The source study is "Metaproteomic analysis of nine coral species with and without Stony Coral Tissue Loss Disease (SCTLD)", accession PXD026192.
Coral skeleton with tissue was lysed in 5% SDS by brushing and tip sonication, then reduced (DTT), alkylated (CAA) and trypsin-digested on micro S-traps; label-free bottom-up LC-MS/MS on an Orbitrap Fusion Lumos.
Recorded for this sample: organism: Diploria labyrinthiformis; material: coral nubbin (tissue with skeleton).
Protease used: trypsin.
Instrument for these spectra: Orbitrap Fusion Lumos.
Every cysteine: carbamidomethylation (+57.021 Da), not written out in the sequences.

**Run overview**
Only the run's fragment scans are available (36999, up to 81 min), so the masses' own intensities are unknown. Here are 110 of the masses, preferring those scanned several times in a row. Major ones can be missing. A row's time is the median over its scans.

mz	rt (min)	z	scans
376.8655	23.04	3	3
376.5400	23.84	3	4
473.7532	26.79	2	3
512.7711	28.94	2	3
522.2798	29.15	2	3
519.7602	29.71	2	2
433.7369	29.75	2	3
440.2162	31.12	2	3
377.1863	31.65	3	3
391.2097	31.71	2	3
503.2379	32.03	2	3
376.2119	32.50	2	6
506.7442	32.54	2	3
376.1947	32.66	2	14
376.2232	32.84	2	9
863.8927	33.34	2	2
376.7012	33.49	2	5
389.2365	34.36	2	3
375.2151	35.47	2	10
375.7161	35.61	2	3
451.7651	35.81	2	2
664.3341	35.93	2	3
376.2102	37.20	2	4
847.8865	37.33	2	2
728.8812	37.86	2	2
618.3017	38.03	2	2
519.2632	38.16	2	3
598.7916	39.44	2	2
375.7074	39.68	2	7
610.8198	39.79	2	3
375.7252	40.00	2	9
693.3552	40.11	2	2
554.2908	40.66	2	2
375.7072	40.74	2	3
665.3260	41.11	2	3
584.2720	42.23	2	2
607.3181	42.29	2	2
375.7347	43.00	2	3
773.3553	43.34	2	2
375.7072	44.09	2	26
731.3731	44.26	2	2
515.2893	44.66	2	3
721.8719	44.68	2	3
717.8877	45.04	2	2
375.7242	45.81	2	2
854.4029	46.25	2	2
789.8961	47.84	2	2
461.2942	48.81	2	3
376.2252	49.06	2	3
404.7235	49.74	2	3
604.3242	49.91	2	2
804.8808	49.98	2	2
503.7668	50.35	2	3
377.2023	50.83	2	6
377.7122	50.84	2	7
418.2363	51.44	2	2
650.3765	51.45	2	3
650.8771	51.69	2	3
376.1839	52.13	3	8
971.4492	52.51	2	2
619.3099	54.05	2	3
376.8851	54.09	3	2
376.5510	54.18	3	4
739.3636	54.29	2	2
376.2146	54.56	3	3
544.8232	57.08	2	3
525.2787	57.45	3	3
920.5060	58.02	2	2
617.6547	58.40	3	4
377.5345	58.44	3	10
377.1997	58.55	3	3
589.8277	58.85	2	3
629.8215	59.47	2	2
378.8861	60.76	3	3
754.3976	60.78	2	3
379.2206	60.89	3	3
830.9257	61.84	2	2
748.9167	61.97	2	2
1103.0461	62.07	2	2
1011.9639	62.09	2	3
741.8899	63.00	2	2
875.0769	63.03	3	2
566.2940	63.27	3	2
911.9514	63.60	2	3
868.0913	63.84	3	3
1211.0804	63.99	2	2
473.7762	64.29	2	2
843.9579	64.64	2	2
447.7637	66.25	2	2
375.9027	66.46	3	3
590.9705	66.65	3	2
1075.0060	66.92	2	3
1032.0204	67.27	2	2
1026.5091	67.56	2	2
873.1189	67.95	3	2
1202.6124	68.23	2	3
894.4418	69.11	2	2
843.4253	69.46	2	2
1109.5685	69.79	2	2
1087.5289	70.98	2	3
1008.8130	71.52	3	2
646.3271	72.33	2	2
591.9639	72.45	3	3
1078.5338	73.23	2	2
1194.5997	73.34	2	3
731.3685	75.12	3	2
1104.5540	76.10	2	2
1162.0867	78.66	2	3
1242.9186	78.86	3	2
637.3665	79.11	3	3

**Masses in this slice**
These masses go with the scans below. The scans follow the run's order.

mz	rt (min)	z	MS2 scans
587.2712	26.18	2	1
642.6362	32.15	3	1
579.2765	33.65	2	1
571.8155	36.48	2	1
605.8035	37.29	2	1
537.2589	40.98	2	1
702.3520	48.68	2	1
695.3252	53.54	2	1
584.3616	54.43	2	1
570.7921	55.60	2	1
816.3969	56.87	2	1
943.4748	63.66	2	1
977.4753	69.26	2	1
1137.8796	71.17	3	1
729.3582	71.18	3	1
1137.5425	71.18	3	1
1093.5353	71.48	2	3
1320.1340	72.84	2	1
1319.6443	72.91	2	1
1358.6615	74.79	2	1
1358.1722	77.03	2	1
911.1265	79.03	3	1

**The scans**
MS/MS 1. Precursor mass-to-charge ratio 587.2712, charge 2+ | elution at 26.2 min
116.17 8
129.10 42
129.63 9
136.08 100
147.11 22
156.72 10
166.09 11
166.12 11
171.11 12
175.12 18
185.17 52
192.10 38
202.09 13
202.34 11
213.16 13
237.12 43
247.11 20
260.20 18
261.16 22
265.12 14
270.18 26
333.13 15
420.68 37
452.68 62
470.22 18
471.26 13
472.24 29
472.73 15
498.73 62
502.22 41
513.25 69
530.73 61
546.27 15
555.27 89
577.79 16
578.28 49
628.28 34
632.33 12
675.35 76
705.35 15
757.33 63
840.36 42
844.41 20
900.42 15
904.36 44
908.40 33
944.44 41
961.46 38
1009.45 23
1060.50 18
Fragment annotation: y1 (175.12); y4 (513.25); y5 (628.28); y6 (757.33); y7 (904.36); y7++ (452.68); y8++ (502.22); y9++ (530.73); b2 (171.11); b3 (270.18); b5 (546.27); y7-CH4SO (840.36); y7-CH4SO++ (420.68); y8-CH4SO++ (470.22); y9-CH4SO++ (498.73); p-CH4SO++ (555.27)
Leading candidate: LGVM(ox)EDHSNR (confidence 0.99)

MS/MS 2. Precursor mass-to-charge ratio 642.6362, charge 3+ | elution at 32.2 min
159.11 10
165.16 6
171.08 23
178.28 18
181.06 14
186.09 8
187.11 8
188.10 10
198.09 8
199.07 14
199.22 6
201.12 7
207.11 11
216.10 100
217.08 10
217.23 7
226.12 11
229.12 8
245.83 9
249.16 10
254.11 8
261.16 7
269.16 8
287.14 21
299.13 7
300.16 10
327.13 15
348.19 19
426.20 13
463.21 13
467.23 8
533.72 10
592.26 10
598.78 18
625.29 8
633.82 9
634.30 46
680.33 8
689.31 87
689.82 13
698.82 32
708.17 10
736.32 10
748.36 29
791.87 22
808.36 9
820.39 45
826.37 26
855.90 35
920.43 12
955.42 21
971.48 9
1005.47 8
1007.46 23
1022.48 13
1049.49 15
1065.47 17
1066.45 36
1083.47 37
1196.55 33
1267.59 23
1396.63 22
Fragment annotation: y2 (261.16); y3 (348.19); y4 (463.21); y5 (592.26); y6 (689.31); y7 (826.37); y8 (955.42); y9 (1083.47); y10 (1196.55); y10++ (598.78); y11 (1267.59); y11++ (634.30); y12 (1396.63); y12++ (698.82); y13++ (748.36); y14++ (791.87); y15++ (820.39); y16++ (855.90); b2 (216.10); b3 (287.14); b10 (971.48); y7-H2O (808.36); y9-H2O (1065.47); y9-NH3 (1066.45); y9-NH3++ (533.72); y11-H2O++ (625.29); y12-H2O++ (689.82); b2-H2O (198.09); b2-NH3 (199.07); b4-NH3 (327.13); a2 (188.10); internal SV-CO (159.11); internal NA (186.09); internal SV (187.11); internal VE-CO (201.12); internal VE (229.12); internal VEA (300.16)
Leading candidate: TNAGSVEAIQEHPEDSNK (confidence 0.99)

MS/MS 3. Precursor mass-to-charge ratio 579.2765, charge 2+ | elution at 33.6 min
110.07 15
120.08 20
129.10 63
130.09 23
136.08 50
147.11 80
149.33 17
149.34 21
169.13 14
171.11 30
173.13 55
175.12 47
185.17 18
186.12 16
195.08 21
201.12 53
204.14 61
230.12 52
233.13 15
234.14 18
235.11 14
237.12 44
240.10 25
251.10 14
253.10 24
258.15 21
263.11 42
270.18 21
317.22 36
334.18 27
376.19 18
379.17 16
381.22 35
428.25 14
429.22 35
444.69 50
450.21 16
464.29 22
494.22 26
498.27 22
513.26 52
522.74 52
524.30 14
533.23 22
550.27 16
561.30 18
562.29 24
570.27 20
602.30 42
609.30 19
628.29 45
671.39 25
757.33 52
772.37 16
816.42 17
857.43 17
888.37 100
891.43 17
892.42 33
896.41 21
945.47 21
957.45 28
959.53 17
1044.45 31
Compared with scan 1, the neutral mass is about 15.99 Da lighter. Recurring here: that scan's b2, b3, y1, y4, y5 and y6. Moved by the same mass, divided by the ion's charge: scan 1's y7 to 888.37, y7++ to 444.69, y8++ to 494.22, y9++ to 522.74.
Fragment annotation: y1 (175.12); y3 (376.19); y4 (513.26); y5 (628.29); y6 (757.33); y6++ (379.17); y7 (888.37); y7++ (444.69); y8++ (494.22); y9 (1044.45); y9++ (522.74); b2 (171.11); b3 (270.18); p-H2O++ (570.27); H immonium (110.07)
Leading candidate: LGVMEDHSNR (confidence 0.99)

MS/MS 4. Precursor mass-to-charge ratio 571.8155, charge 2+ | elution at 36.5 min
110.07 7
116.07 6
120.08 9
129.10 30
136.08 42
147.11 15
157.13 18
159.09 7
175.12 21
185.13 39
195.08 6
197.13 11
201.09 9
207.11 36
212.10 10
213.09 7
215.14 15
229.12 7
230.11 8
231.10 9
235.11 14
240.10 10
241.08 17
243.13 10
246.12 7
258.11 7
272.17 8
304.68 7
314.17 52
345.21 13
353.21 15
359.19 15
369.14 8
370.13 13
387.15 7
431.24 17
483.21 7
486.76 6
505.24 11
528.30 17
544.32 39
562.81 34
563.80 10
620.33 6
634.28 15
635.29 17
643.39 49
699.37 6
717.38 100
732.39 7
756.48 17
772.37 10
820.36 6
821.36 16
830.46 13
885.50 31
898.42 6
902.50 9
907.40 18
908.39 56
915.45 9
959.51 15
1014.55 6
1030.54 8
Fragment annotation: y1 (175.12); y3 (431.24); y4 (544.32); y5 (643.39); y6 (756.48); y8 (1014.55); b2 (258.11); b3 (387.15); b2-H2O (240.10); b2-NH3 (241.08); b3-H2O (369.14); b3-NH3 (370.13); b4-NH3 (483.21); a2 (230.11); p-H2O++ (562.81)
Leading candidate: QEEIVLQQR (confidence 0.99)

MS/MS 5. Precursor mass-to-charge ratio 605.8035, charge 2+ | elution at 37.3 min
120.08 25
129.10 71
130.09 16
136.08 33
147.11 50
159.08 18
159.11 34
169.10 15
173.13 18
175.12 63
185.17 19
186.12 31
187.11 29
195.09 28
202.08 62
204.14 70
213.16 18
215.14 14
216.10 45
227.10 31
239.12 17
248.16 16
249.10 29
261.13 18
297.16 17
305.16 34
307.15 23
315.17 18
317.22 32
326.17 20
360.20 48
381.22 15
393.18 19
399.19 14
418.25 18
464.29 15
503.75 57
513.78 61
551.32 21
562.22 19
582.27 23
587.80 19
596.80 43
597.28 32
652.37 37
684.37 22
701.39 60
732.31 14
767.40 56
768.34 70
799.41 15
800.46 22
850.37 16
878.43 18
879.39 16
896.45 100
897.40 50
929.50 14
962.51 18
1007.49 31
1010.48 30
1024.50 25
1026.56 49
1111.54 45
Fragment annotation: y1 (147.11); y2 (204.14); y3 (317.22); y4 (464.29); y5 (551.32); y6 (652.37); y7 (767.40); y9 (1010.48); b9 (1007.49); y1-H2O (129.10); y1-NH3 (130.09); y2-H2O (186.12); y2-NH3 (187.11); a2 (173.13); p-H2O++ (596.80); p-NH3++ (597.28); F immonium (120.08)
Leading candidate: ISQDDTSFIGK (confidence 0.98)

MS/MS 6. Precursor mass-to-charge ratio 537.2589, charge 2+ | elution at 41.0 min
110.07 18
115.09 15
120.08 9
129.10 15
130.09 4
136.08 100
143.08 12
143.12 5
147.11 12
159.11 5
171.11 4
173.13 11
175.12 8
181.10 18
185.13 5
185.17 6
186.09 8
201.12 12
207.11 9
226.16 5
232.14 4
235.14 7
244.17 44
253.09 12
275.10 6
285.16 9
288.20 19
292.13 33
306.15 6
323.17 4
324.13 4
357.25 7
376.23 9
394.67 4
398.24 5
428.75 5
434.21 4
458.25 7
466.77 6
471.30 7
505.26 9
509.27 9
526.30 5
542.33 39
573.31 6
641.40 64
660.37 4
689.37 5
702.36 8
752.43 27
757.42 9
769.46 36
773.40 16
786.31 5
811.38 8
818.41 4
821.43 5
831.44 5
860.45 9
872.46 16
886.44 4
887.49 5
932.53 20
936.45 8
Fragment annotation: y1 (175.12); y2 (288.20); y7 (821.43); y8 (936.45); b2 (253.09); b3 (324.13); b7 (786.31); y7-CH4SO (757.42); y8-CH4SO (872.46); p-CH4SO++ (505.26); H immonium (110.07)
Leading candidate: HDAIM(ox)SDLR (confidence 0.90)

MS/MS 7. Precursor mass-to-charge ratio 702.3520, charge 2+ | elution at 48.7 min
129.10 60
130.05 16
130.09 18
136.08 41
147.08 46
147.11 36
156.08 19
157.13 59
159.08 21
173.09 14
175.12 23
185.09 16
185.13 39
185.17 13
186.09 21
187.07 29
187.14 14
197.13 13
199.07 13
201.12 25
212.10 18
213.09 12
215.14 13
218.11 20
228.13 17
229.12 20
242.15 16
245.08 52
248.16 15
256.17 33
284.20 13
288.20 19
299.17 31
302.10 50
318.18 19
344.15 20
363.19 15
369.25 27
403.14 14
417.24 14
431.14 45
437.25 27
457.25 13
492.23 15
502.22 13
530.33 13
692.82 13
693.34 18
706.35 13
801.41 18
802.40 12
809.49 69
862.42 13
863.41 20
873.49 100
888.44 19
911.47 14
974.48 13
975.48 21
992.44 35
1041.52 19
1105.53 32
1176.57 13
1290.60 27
Fragment annotation: y1 (147.11); y3 (318.18); y4 (417.24); y5 (530.33); y8 (873.49); y8++ (437.25); b2 (187.07); b3 (302.10); b4 (431.14); y1-H2O (129.10); y1-NH3 (130.09); y8-CH4SO (809.49); a2 (159.08); p-NH3++ (693.34); internal VLVG (369.25); internal PM(ox)VL (457.25)
Leading candidate: DADEVPM(ox)VLVGNK at M+1 (confidence 0.99)

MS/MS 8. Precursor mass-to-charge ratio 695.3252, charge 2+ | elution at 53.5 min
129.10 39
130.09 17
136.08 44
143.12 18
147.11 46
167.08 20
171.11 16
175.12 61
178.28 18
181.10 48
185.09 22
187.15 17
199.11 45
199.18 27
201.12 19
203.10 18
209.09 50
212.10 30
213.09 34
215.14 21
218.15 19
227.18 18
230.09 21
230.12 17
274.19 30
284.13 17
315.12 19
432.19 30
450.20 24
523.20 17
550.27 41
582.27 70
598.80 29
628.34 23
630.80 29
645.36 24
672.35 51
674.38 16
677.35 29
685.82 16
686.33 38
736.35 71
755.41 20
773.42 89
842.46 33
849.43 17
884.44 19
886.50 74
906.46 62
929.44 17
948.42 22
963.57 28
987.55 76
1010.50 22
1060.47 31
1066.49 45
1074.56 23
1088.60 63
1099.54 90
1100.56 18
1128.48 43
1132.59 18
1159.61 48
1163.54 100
Fragment annotation: y1 (175.12); y2 (274.19); y4 (550.27); y5 (736.35); y6 (849.43); y7 (906.46); y8 (1066.49); y9 (1163.54); y9++ (582.27); y10++ (630.80); y5-CH4SO (672.35); y7-CH4SO (842.46); y9-CH4SO (1099.54); y10-CH4SO++ (598.80); b2-H2O (209.09); b5-H2O (523.20); a2 (199.11); internal PCG (315.12)
Leading candidate: EPPCGLWM(ox)EVR (confidence 0.99)

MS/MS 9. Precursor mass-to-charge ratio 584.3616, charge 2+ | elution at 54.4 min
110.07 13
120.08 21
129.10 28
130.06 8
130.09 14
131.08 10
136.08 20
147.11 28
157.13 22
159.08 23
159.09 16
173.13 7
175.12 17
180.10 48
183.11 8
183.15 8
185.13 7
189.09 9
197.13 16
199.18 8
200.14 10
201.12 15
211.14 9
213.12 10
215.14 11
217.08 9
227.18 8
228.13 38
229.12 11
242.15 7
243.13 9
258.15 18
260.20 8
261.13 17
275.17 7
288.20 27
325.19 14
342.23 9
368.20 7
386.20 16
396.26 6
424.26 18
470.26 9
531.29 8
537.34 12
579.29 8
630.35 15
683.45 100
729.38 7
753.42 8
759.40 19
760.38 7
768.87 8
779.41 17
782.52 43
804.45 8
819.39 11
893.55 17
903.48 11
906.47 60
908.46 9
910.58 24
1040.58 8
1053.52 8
Fragment annotation: y1 (147.11); y2 (260.20); y6 (683.45); y6++ (342.23); y7 (782.52); y8 (910.58); b2 (159.08); b3 (258.15); b4 (386.20); y1-H2O (129.10); y1-NH3 (130.09); y8-NH3 (893.55); a2 (131.08); internal QVP (325.19); internal VQVP (424.26); internal PLNVI (537.34)
Leading candidate: SAVQVPLNVIK (confidence 0.99)

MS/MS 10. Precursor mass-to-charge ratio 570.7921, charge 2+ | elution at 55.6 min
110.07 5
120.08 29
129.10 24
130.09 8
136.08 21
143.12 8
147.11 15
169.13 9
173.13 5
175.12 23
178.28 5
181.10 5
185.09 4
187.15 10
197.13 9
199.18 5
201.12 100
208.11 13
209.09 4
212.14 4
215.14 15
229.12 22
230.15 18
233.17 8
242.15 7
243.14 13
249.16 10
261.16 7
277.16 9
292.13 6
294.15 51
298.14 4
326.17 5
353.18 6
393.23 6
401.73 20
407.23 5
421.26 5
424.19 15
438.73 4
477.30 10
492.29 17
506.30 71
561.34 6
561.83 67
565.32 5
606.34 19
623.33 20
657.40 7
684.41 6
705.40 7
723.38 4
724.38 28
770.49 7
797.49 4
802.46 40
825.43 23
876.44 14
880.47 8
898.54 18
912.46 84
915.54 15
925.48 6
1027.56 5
Fragment annotation: y1 (175.12); y3 (421.26); y4 (492.29); y5 (623.33); y6 (724.38); y7 (825.43); y8 (912.46); b2 (229.12); b3-H2O (298.14); a2 (201.12); F immonium (120.08)
Leading candidate: DISTTMAFVR (confidence 0.99)

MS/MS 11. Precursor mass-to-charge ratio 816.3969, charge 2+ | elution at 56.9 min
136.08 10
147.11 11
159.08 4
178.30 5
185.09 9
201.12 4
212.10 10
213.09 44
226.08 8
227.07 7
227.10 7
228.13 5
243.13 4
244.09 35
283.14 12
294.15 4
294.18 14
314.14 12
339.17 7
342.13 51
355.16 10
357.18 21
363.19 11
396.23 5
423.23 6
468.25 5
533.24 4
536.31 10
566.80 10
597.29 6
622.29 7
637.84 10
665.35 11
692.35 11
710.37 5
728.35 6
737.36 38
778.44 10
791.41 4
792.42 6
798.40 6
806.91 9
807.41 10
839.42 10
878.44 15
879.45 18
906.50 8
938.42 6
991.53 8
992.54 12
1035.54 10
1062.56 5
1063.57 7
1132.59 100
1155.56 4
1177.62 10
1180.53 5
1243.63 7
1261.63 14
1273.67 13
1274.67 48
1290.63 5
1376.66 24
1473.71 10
Fragment annotation: y1 (147.11); y2 (294.18); y3 (423.23); y4 (536.31); y5 (665.35); y6 (778.44); y7 (906.50); y8 (1035.54); y9 (1132.59); y9++ (566.80); y10 (1261.63); y11 (1376.66); y12 (1473.71); y12++ (737.36); b2 (159.08); y10-H2O (1243.63); y12-H2O++ (728.35); a3 (228.13); internal PDE (342.13); internal PEQ (355.16); internal PEQL (468.25); internal PEQLE (597.29); internal PEQLEL (710.37)
Leading candidate: SAPDEPEQLELEFK (confidence 0.99)

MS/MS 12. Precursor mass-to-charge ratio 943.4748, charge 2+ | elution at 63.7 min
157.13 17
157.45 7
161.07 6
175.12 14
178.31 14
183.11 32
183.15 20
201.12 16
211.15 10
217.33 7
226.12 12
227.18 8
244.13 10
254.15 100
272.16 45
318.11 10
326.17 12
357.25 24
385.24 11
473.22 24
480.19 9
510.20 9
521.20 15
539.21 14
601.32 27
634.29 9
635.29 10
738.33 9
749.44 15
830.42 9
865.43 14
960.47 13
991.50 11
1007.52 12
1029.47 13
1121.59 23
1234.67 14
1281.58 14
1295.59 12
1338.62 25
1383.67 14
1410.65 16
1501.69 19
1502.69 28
Fragment annotation: y4 (473.22); y5 (601.32); y8 (960.47); y12 (1338.62); y13 (1501.69); b2 (201.12); b3 (272.16); b4 (385.24); b2-H2O (183.11); b3-H2O (254.15); a4 (357.25); internal PI-CO (183.15); internal PI (211.15); internal DK (244.13); y13 isotope (1502.69)
Leading candidate: LSAIYGGTYMLDKPIED (confidence 0.99)

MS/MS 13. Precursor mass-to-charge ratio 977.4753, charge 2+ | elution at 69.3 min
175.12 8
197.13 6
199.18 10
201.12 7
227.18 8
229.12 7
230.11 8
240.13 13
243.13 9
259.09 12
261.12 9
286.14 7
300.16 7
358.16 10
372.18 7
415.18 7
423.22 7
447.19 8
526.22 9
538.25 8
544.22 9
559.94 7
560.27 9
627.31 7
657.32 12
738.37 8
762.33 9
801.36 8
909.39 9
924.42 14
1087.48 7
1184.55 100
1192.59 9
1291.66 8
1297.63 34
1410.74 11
Fragment annotation: y3 (423.22); y4 (538.25); y6 (738.37); y8 (924.42); y9 (1087.48); y10 (1184.55); y11 (1297.63); y12 (1410.74); b3 (286.14); b4 (415.18); b5 (544.22); b6 (657.32); b5-H2O (526.22); internal IL-CO (199.18); internal LS (201.12); internal IL (227.18); internal VE (229.12); internal EI (243.13); internal EE (259.09); internal PY (261.12); internal GEL (300.16); internal EEI (372.18); internal PYGEL (560.27)
Leading candidate: EGVEEILPYGELSDFEK (confidence 0.99)

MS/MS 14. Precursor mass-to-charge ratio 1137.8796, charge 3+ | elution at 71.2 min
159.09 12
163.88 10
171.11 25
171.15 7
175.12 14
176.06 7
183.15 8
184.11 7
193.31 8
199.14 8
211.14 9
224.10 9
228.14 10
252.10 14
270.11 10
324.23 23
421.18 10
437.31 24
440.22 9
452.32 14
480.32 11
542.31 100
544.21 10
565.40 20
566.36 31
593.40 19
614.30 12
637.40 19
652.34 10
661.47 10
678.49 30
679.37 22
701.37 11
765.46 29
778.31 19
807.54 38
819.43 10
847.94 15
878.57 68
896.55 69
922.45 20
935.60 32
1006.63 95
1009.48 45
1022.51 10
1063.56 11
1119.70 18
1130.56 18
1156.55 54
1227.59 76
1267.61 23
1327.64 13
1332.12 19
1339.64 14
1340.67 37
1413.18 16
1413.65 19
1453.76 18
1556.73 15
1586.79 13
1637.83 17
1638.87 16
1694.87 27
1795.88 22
Fragment annotation: y1 (175.12); y6 (542.31); y7 (679.37); y9 (922.45); y10 (1009.48); y11 (1156.55); y12 (1227.59); y12++ (614.30); y13 (1340.67); y14 (1453.76); y16 (1637.83); y16++ (819.43); y17 (1694.87); y17++ (847.94); y18 (1795.88); y20++ (1022.51); y22++ (1130.56); y26++ (1413.18); b2 (171.11); b5-H2O (440.22)
Leading candidate: AVEGTQYECLTDTFTGPSLIAFSNEHPGAAAR at M+1 (confidence 0.90); AVEGTQ(deam)YECLTDTFTGPSLIAFSNEHPGAAAR (confidence 0.10)
Either deamidation, or the instrument picked a heavier isotope.

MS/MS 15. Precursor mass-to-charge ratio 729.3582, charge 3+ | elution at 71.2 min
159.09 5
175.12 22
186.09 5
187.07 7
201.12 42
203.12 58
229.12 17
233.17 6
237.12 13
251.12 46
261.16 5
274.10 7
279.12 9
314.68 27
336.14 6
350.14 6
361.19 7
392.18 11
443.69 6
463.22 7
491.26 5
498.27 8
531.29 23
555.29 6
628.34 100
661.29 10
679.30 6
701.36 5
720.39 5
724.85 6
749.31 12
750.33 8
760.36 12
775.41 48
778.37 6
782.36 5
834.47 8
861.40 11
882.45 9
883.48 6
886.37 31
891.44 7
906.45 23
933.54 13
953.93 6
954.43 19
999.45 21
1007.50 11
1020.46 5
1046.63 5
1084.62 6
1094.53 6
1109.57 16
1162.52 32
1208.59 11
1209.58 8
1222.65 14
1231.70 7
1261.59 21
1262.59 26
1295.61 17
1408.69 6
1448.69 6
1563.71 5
Fragment annotation: y1 (175.12); y3 (361.19); y5 (531.29); y6 (628.34); y6++ (314.68); y7 (775.41); y8 (906.45); y9 (1007.50); y10 (1094.53); y12 (1208.59); y13 (1295.61); y14 (1408.69); b2 (229.12); b3 (392.18); b4 (463.22); b6 (679.30); b7 (778.37); b8 (891.44); b6-H2O (661.29); b7-H2O (760.36); b12-NH3 (1162.52); b13-H2O (1262.59); a2 (201.12); internal AN(deam) (187.07); internal MF-CO (251.12); internal MF (279.12); internal YAN(deam) (350.14)
Leading candidate: DLYAN(deam)TVLSGGSTMFPGIADR (confidence 0.95)

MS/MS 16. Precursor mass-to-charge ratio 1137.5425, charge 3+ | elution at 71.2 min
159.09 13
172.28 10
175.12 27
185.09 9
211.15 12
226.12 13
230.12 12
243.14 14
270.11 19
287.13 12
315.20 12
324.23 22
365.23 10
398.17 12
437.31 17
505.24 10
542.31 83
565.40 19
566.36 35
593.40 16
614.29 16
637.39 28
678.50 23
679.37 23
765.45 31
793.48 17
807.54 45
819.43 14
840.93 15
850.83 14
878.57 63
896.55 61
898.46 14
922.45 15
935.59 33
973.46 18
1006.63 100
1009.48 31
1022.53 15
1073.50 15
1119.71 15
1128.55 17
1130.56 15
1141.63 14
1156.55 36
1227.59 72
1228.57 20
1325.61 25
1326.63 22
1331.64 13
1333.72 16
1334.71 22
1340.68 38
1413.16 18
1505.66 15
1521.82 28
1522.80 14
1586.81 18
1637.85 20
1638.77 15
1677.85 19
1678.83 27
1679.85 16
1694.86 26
Fragment annotation: y1 (175.12); y6 (542.31); y7 (679.37); y9 (922.45); y10 (1009.48); y11 (1156.55); y12 (1227.59); y13 (1340.68); y16 (1637.85); y16++ (819.43); y17 (1694.86); y18++ (898.46); y20++ (1022.53); y22++ (1130.56); y25++ (1331.64); y26++ (1413.16); y15-H2O (1522.80); y17-NH3 (1677.85); internal PGA (226.12); internal GTQ (287.13)
Leading candidate: AVEGTQYECLTDTFTGPSLIAFSNEHPGAAAR (confidence 0.90)

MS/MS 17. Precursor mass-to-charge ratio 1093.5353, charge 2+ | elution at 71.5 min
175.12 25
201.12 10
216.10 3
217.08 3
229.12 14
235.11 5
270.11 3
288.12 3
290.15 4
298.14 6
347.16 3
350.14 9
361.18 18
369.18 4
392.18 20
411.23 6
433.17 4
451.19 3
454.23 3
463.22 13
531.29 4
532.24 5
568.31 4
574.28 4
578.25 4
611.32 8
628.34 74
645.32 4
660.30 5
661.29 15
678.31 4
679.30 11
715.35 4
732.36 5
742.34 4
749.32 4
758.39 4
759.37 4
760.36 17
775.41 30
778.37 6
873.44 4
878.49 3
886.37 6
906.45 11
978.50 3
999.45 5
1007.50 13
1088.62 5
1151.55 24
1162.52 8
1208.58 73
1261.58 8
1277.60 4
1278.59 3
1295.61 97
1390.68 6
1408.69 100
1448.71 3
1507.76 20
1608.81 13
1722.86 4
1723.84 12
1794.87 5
The same neutral mass as scan 15, at another charge and at about the same time. Recurring here: that scan's y5, y6, y7, y8, y9, y12, y13 and y14.
Fragment annotation: y1 (175.12); y2 (290.15); y3 (361.18); y5 (531.29); y6 (628.34); y7 (775.41); y8 (906.45); y9 (1007.50); y11 (1151.55); y12 (1208.58); y13 (1295.61); y14 (1408.69); y15 (1507.76); y16 (1608.81); y17 (1723.84); y18 (1794.87); b2 (229.12); b3 (392.18); b4 (463.22); b5 (578.25); b6 (679.30); b7 (778.37); y6-NH3 (611.32); y7-NH3 (758.39); y13-H2O (1277.60); y13-NH3 (1278.59); y14-H2O (1390.68); b6-H2O (661.29); b7-H2O (760.36); b8-H2O (873.44); b12-NH3 (1162.52); a2 (201.12); internal N(deam)T (217.08); internal YA (235.11); internal AN(deam)T-H2O (270.11); internal AN(deam)T (288.12); internal YAN(deam) (350.14); internal YAN(deam)T (451.19); internal PGIAD (454.23)
Leading candidate: DLYAN(deam)TVLSGGSTMFPGIADR (confidence 0.99)

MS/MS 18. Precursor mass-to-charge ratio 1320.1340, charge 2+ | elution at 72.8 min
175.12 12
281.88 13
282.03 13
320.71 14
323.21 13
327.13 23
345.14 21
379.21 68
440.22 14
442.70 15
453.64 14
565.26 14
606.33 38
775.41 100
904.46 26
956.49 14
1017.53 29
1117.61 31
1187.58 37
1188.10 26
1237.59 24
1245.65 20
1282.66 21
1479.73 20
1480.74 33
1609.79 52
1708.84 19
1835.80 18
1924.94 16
Fragment annotation: y1 (175.12); y3 (379.21); y5 (565.26); y7 (775.41); y8 (904.46); y9 (1017.53); y11 (1245.65); y13 (1479.73); b4 (345.14); b4-H2O (327.13); b5-H2O (440.22); y13 isotope (1480.74)
Leading candidate: GDATIEQTDVESFEVLEPIADGFR at M+1 (confidence 0.85); GDATIEQ(deam)TDVESFEVLEPIADGFR (confidence 0.05)
Either deamidation, or the instrument picked a heavier isotope.

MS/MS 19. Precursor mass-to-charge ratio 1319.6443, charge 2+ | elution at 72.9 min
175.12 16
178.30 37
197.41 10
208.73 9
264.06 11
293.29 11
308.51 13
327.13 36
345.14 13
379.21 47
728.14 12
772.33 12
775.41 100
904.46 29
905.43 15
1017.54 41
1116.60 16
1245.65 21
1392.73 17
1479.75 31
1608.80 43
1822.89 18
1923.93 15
Fragment annotation: y1 (175.12); y3 (379.21); y7 (775.41); y8 (904.46); y9 (1017.54); y10 (1116.60); y11 (1245.65); y12 (1392.73); y13 (1479.75); y14 (1608.80); y16 (1822.89); y17 (1923.93); b4 (345.14); b4-H2O (327.13)
Leading candidate: GDATIEQTDVESFEVLEPIADGFR (confidence 0.90)

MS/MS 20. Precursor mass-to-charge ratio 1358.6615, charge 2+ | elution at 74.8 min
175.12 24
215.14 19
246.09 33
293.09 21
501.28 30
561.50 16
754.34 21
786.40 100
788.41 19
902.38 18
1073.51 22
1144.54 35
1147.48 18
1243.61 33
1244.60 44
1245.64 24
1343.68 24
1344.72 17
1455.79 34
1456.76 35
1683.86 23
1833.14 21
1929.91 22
Fragment annotation: none
Leading candidate: not identified

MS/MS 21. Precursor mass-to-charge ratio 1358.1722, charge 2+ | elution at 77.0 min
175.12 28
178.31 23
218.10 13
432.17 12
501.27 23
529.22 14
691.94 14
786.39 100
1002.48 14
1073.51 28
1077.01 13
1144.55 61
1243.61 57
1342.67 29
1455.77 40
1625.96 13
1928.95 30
Fragment annotation: y1 (175.12); y4 (501.27); y7 (786.39); y9 (1002.48); y10 (1073.51); y11 (1144.55); y12 (1243.61); y13 (1342.67); y14 (1455.77); y19 (1928.95); a2 (218.10)
Leading candidate: NMITGAAQMDGGILVVAATDGPMPQTR (confidence 0.90)

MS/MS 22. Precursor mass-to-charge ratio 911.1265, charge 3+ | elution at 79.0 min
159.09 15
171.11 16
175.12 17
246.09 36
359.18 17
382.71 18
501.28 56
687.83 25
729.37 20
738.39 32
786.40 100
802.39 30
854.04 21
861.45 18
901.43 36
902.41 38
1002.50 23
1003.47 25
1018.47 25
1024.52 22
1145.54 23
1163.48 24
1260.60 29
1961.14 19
Compared with scan 21, this peptide measures about 16.03 Da heavier. The peaks in common include scan 21's y1, y4 and y7.
Fragment annotation: y1 (175.12); y4 (501.28); y6 (729.37); y7 (786.40); y8 (901.43); b2 (246.09); b3 (359.18); b12 (1163.48); internal GI (171.11)
Leading candidate: NMITGAAQM(ox)DGGILVVAATDGPMPQTR (confidence 0.85); NMITGAAQMDGGILVVAATDGPM(ox)PQTR (confidence 0.05)
The doubt is over which residue is modified.

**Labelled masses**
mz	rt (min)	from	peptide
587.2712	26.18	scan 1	LGVM(ox)EDHSNR
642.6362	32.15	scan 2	TNAGSVEAIQEHPEDSNK
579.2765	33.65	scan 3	LGVMEDHSNR
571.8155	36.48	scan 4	QEEIVLQQR
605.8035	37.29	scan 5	ISQDDTSFIGK
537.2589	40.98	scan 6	HDAIM(ox)SDLR
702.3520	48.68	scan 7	DADEVPM(ox)VLVGNK at M+1
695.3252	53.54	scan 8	EPPCGLWM(ox)EVR
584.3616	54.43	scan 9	SAVQVPLNVIK
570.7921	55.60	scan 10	DISTTMAFVR
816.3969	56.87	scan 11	SAPDEPEQLELEFK
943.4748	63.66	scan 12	LSAIYGGTYMLDKPIED
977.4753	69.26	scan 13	EGVEEILPYGELSDFEK
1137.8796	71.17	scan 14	AVEGTQYECLTDTFTGPSLIAFSNEHPGAAAR at M+1
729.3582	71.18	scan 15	DLYAN(deam)TVLSGGSTMFPGIADR
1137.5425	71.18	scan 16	AVEGTQYECLTDTFTGPSLIAFSNEHPGAAAR
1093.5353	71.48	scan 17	DLYAN(deam)TVLSGGSTMFPGIADR
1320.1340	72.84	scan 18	GDATIEQTDVESFEVLEPIADGFR at M+1
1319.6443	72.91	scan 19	GDATIEQTDVESFEVLEPIADGFR
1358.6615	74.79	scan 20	unknown
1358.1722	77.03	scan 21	NMITGAAQMDGGILVVAATDGPMPQTR
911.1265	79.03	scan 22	NMITGAAQM(ox)DGGILVVAATDGPMPQTR (site uncertain)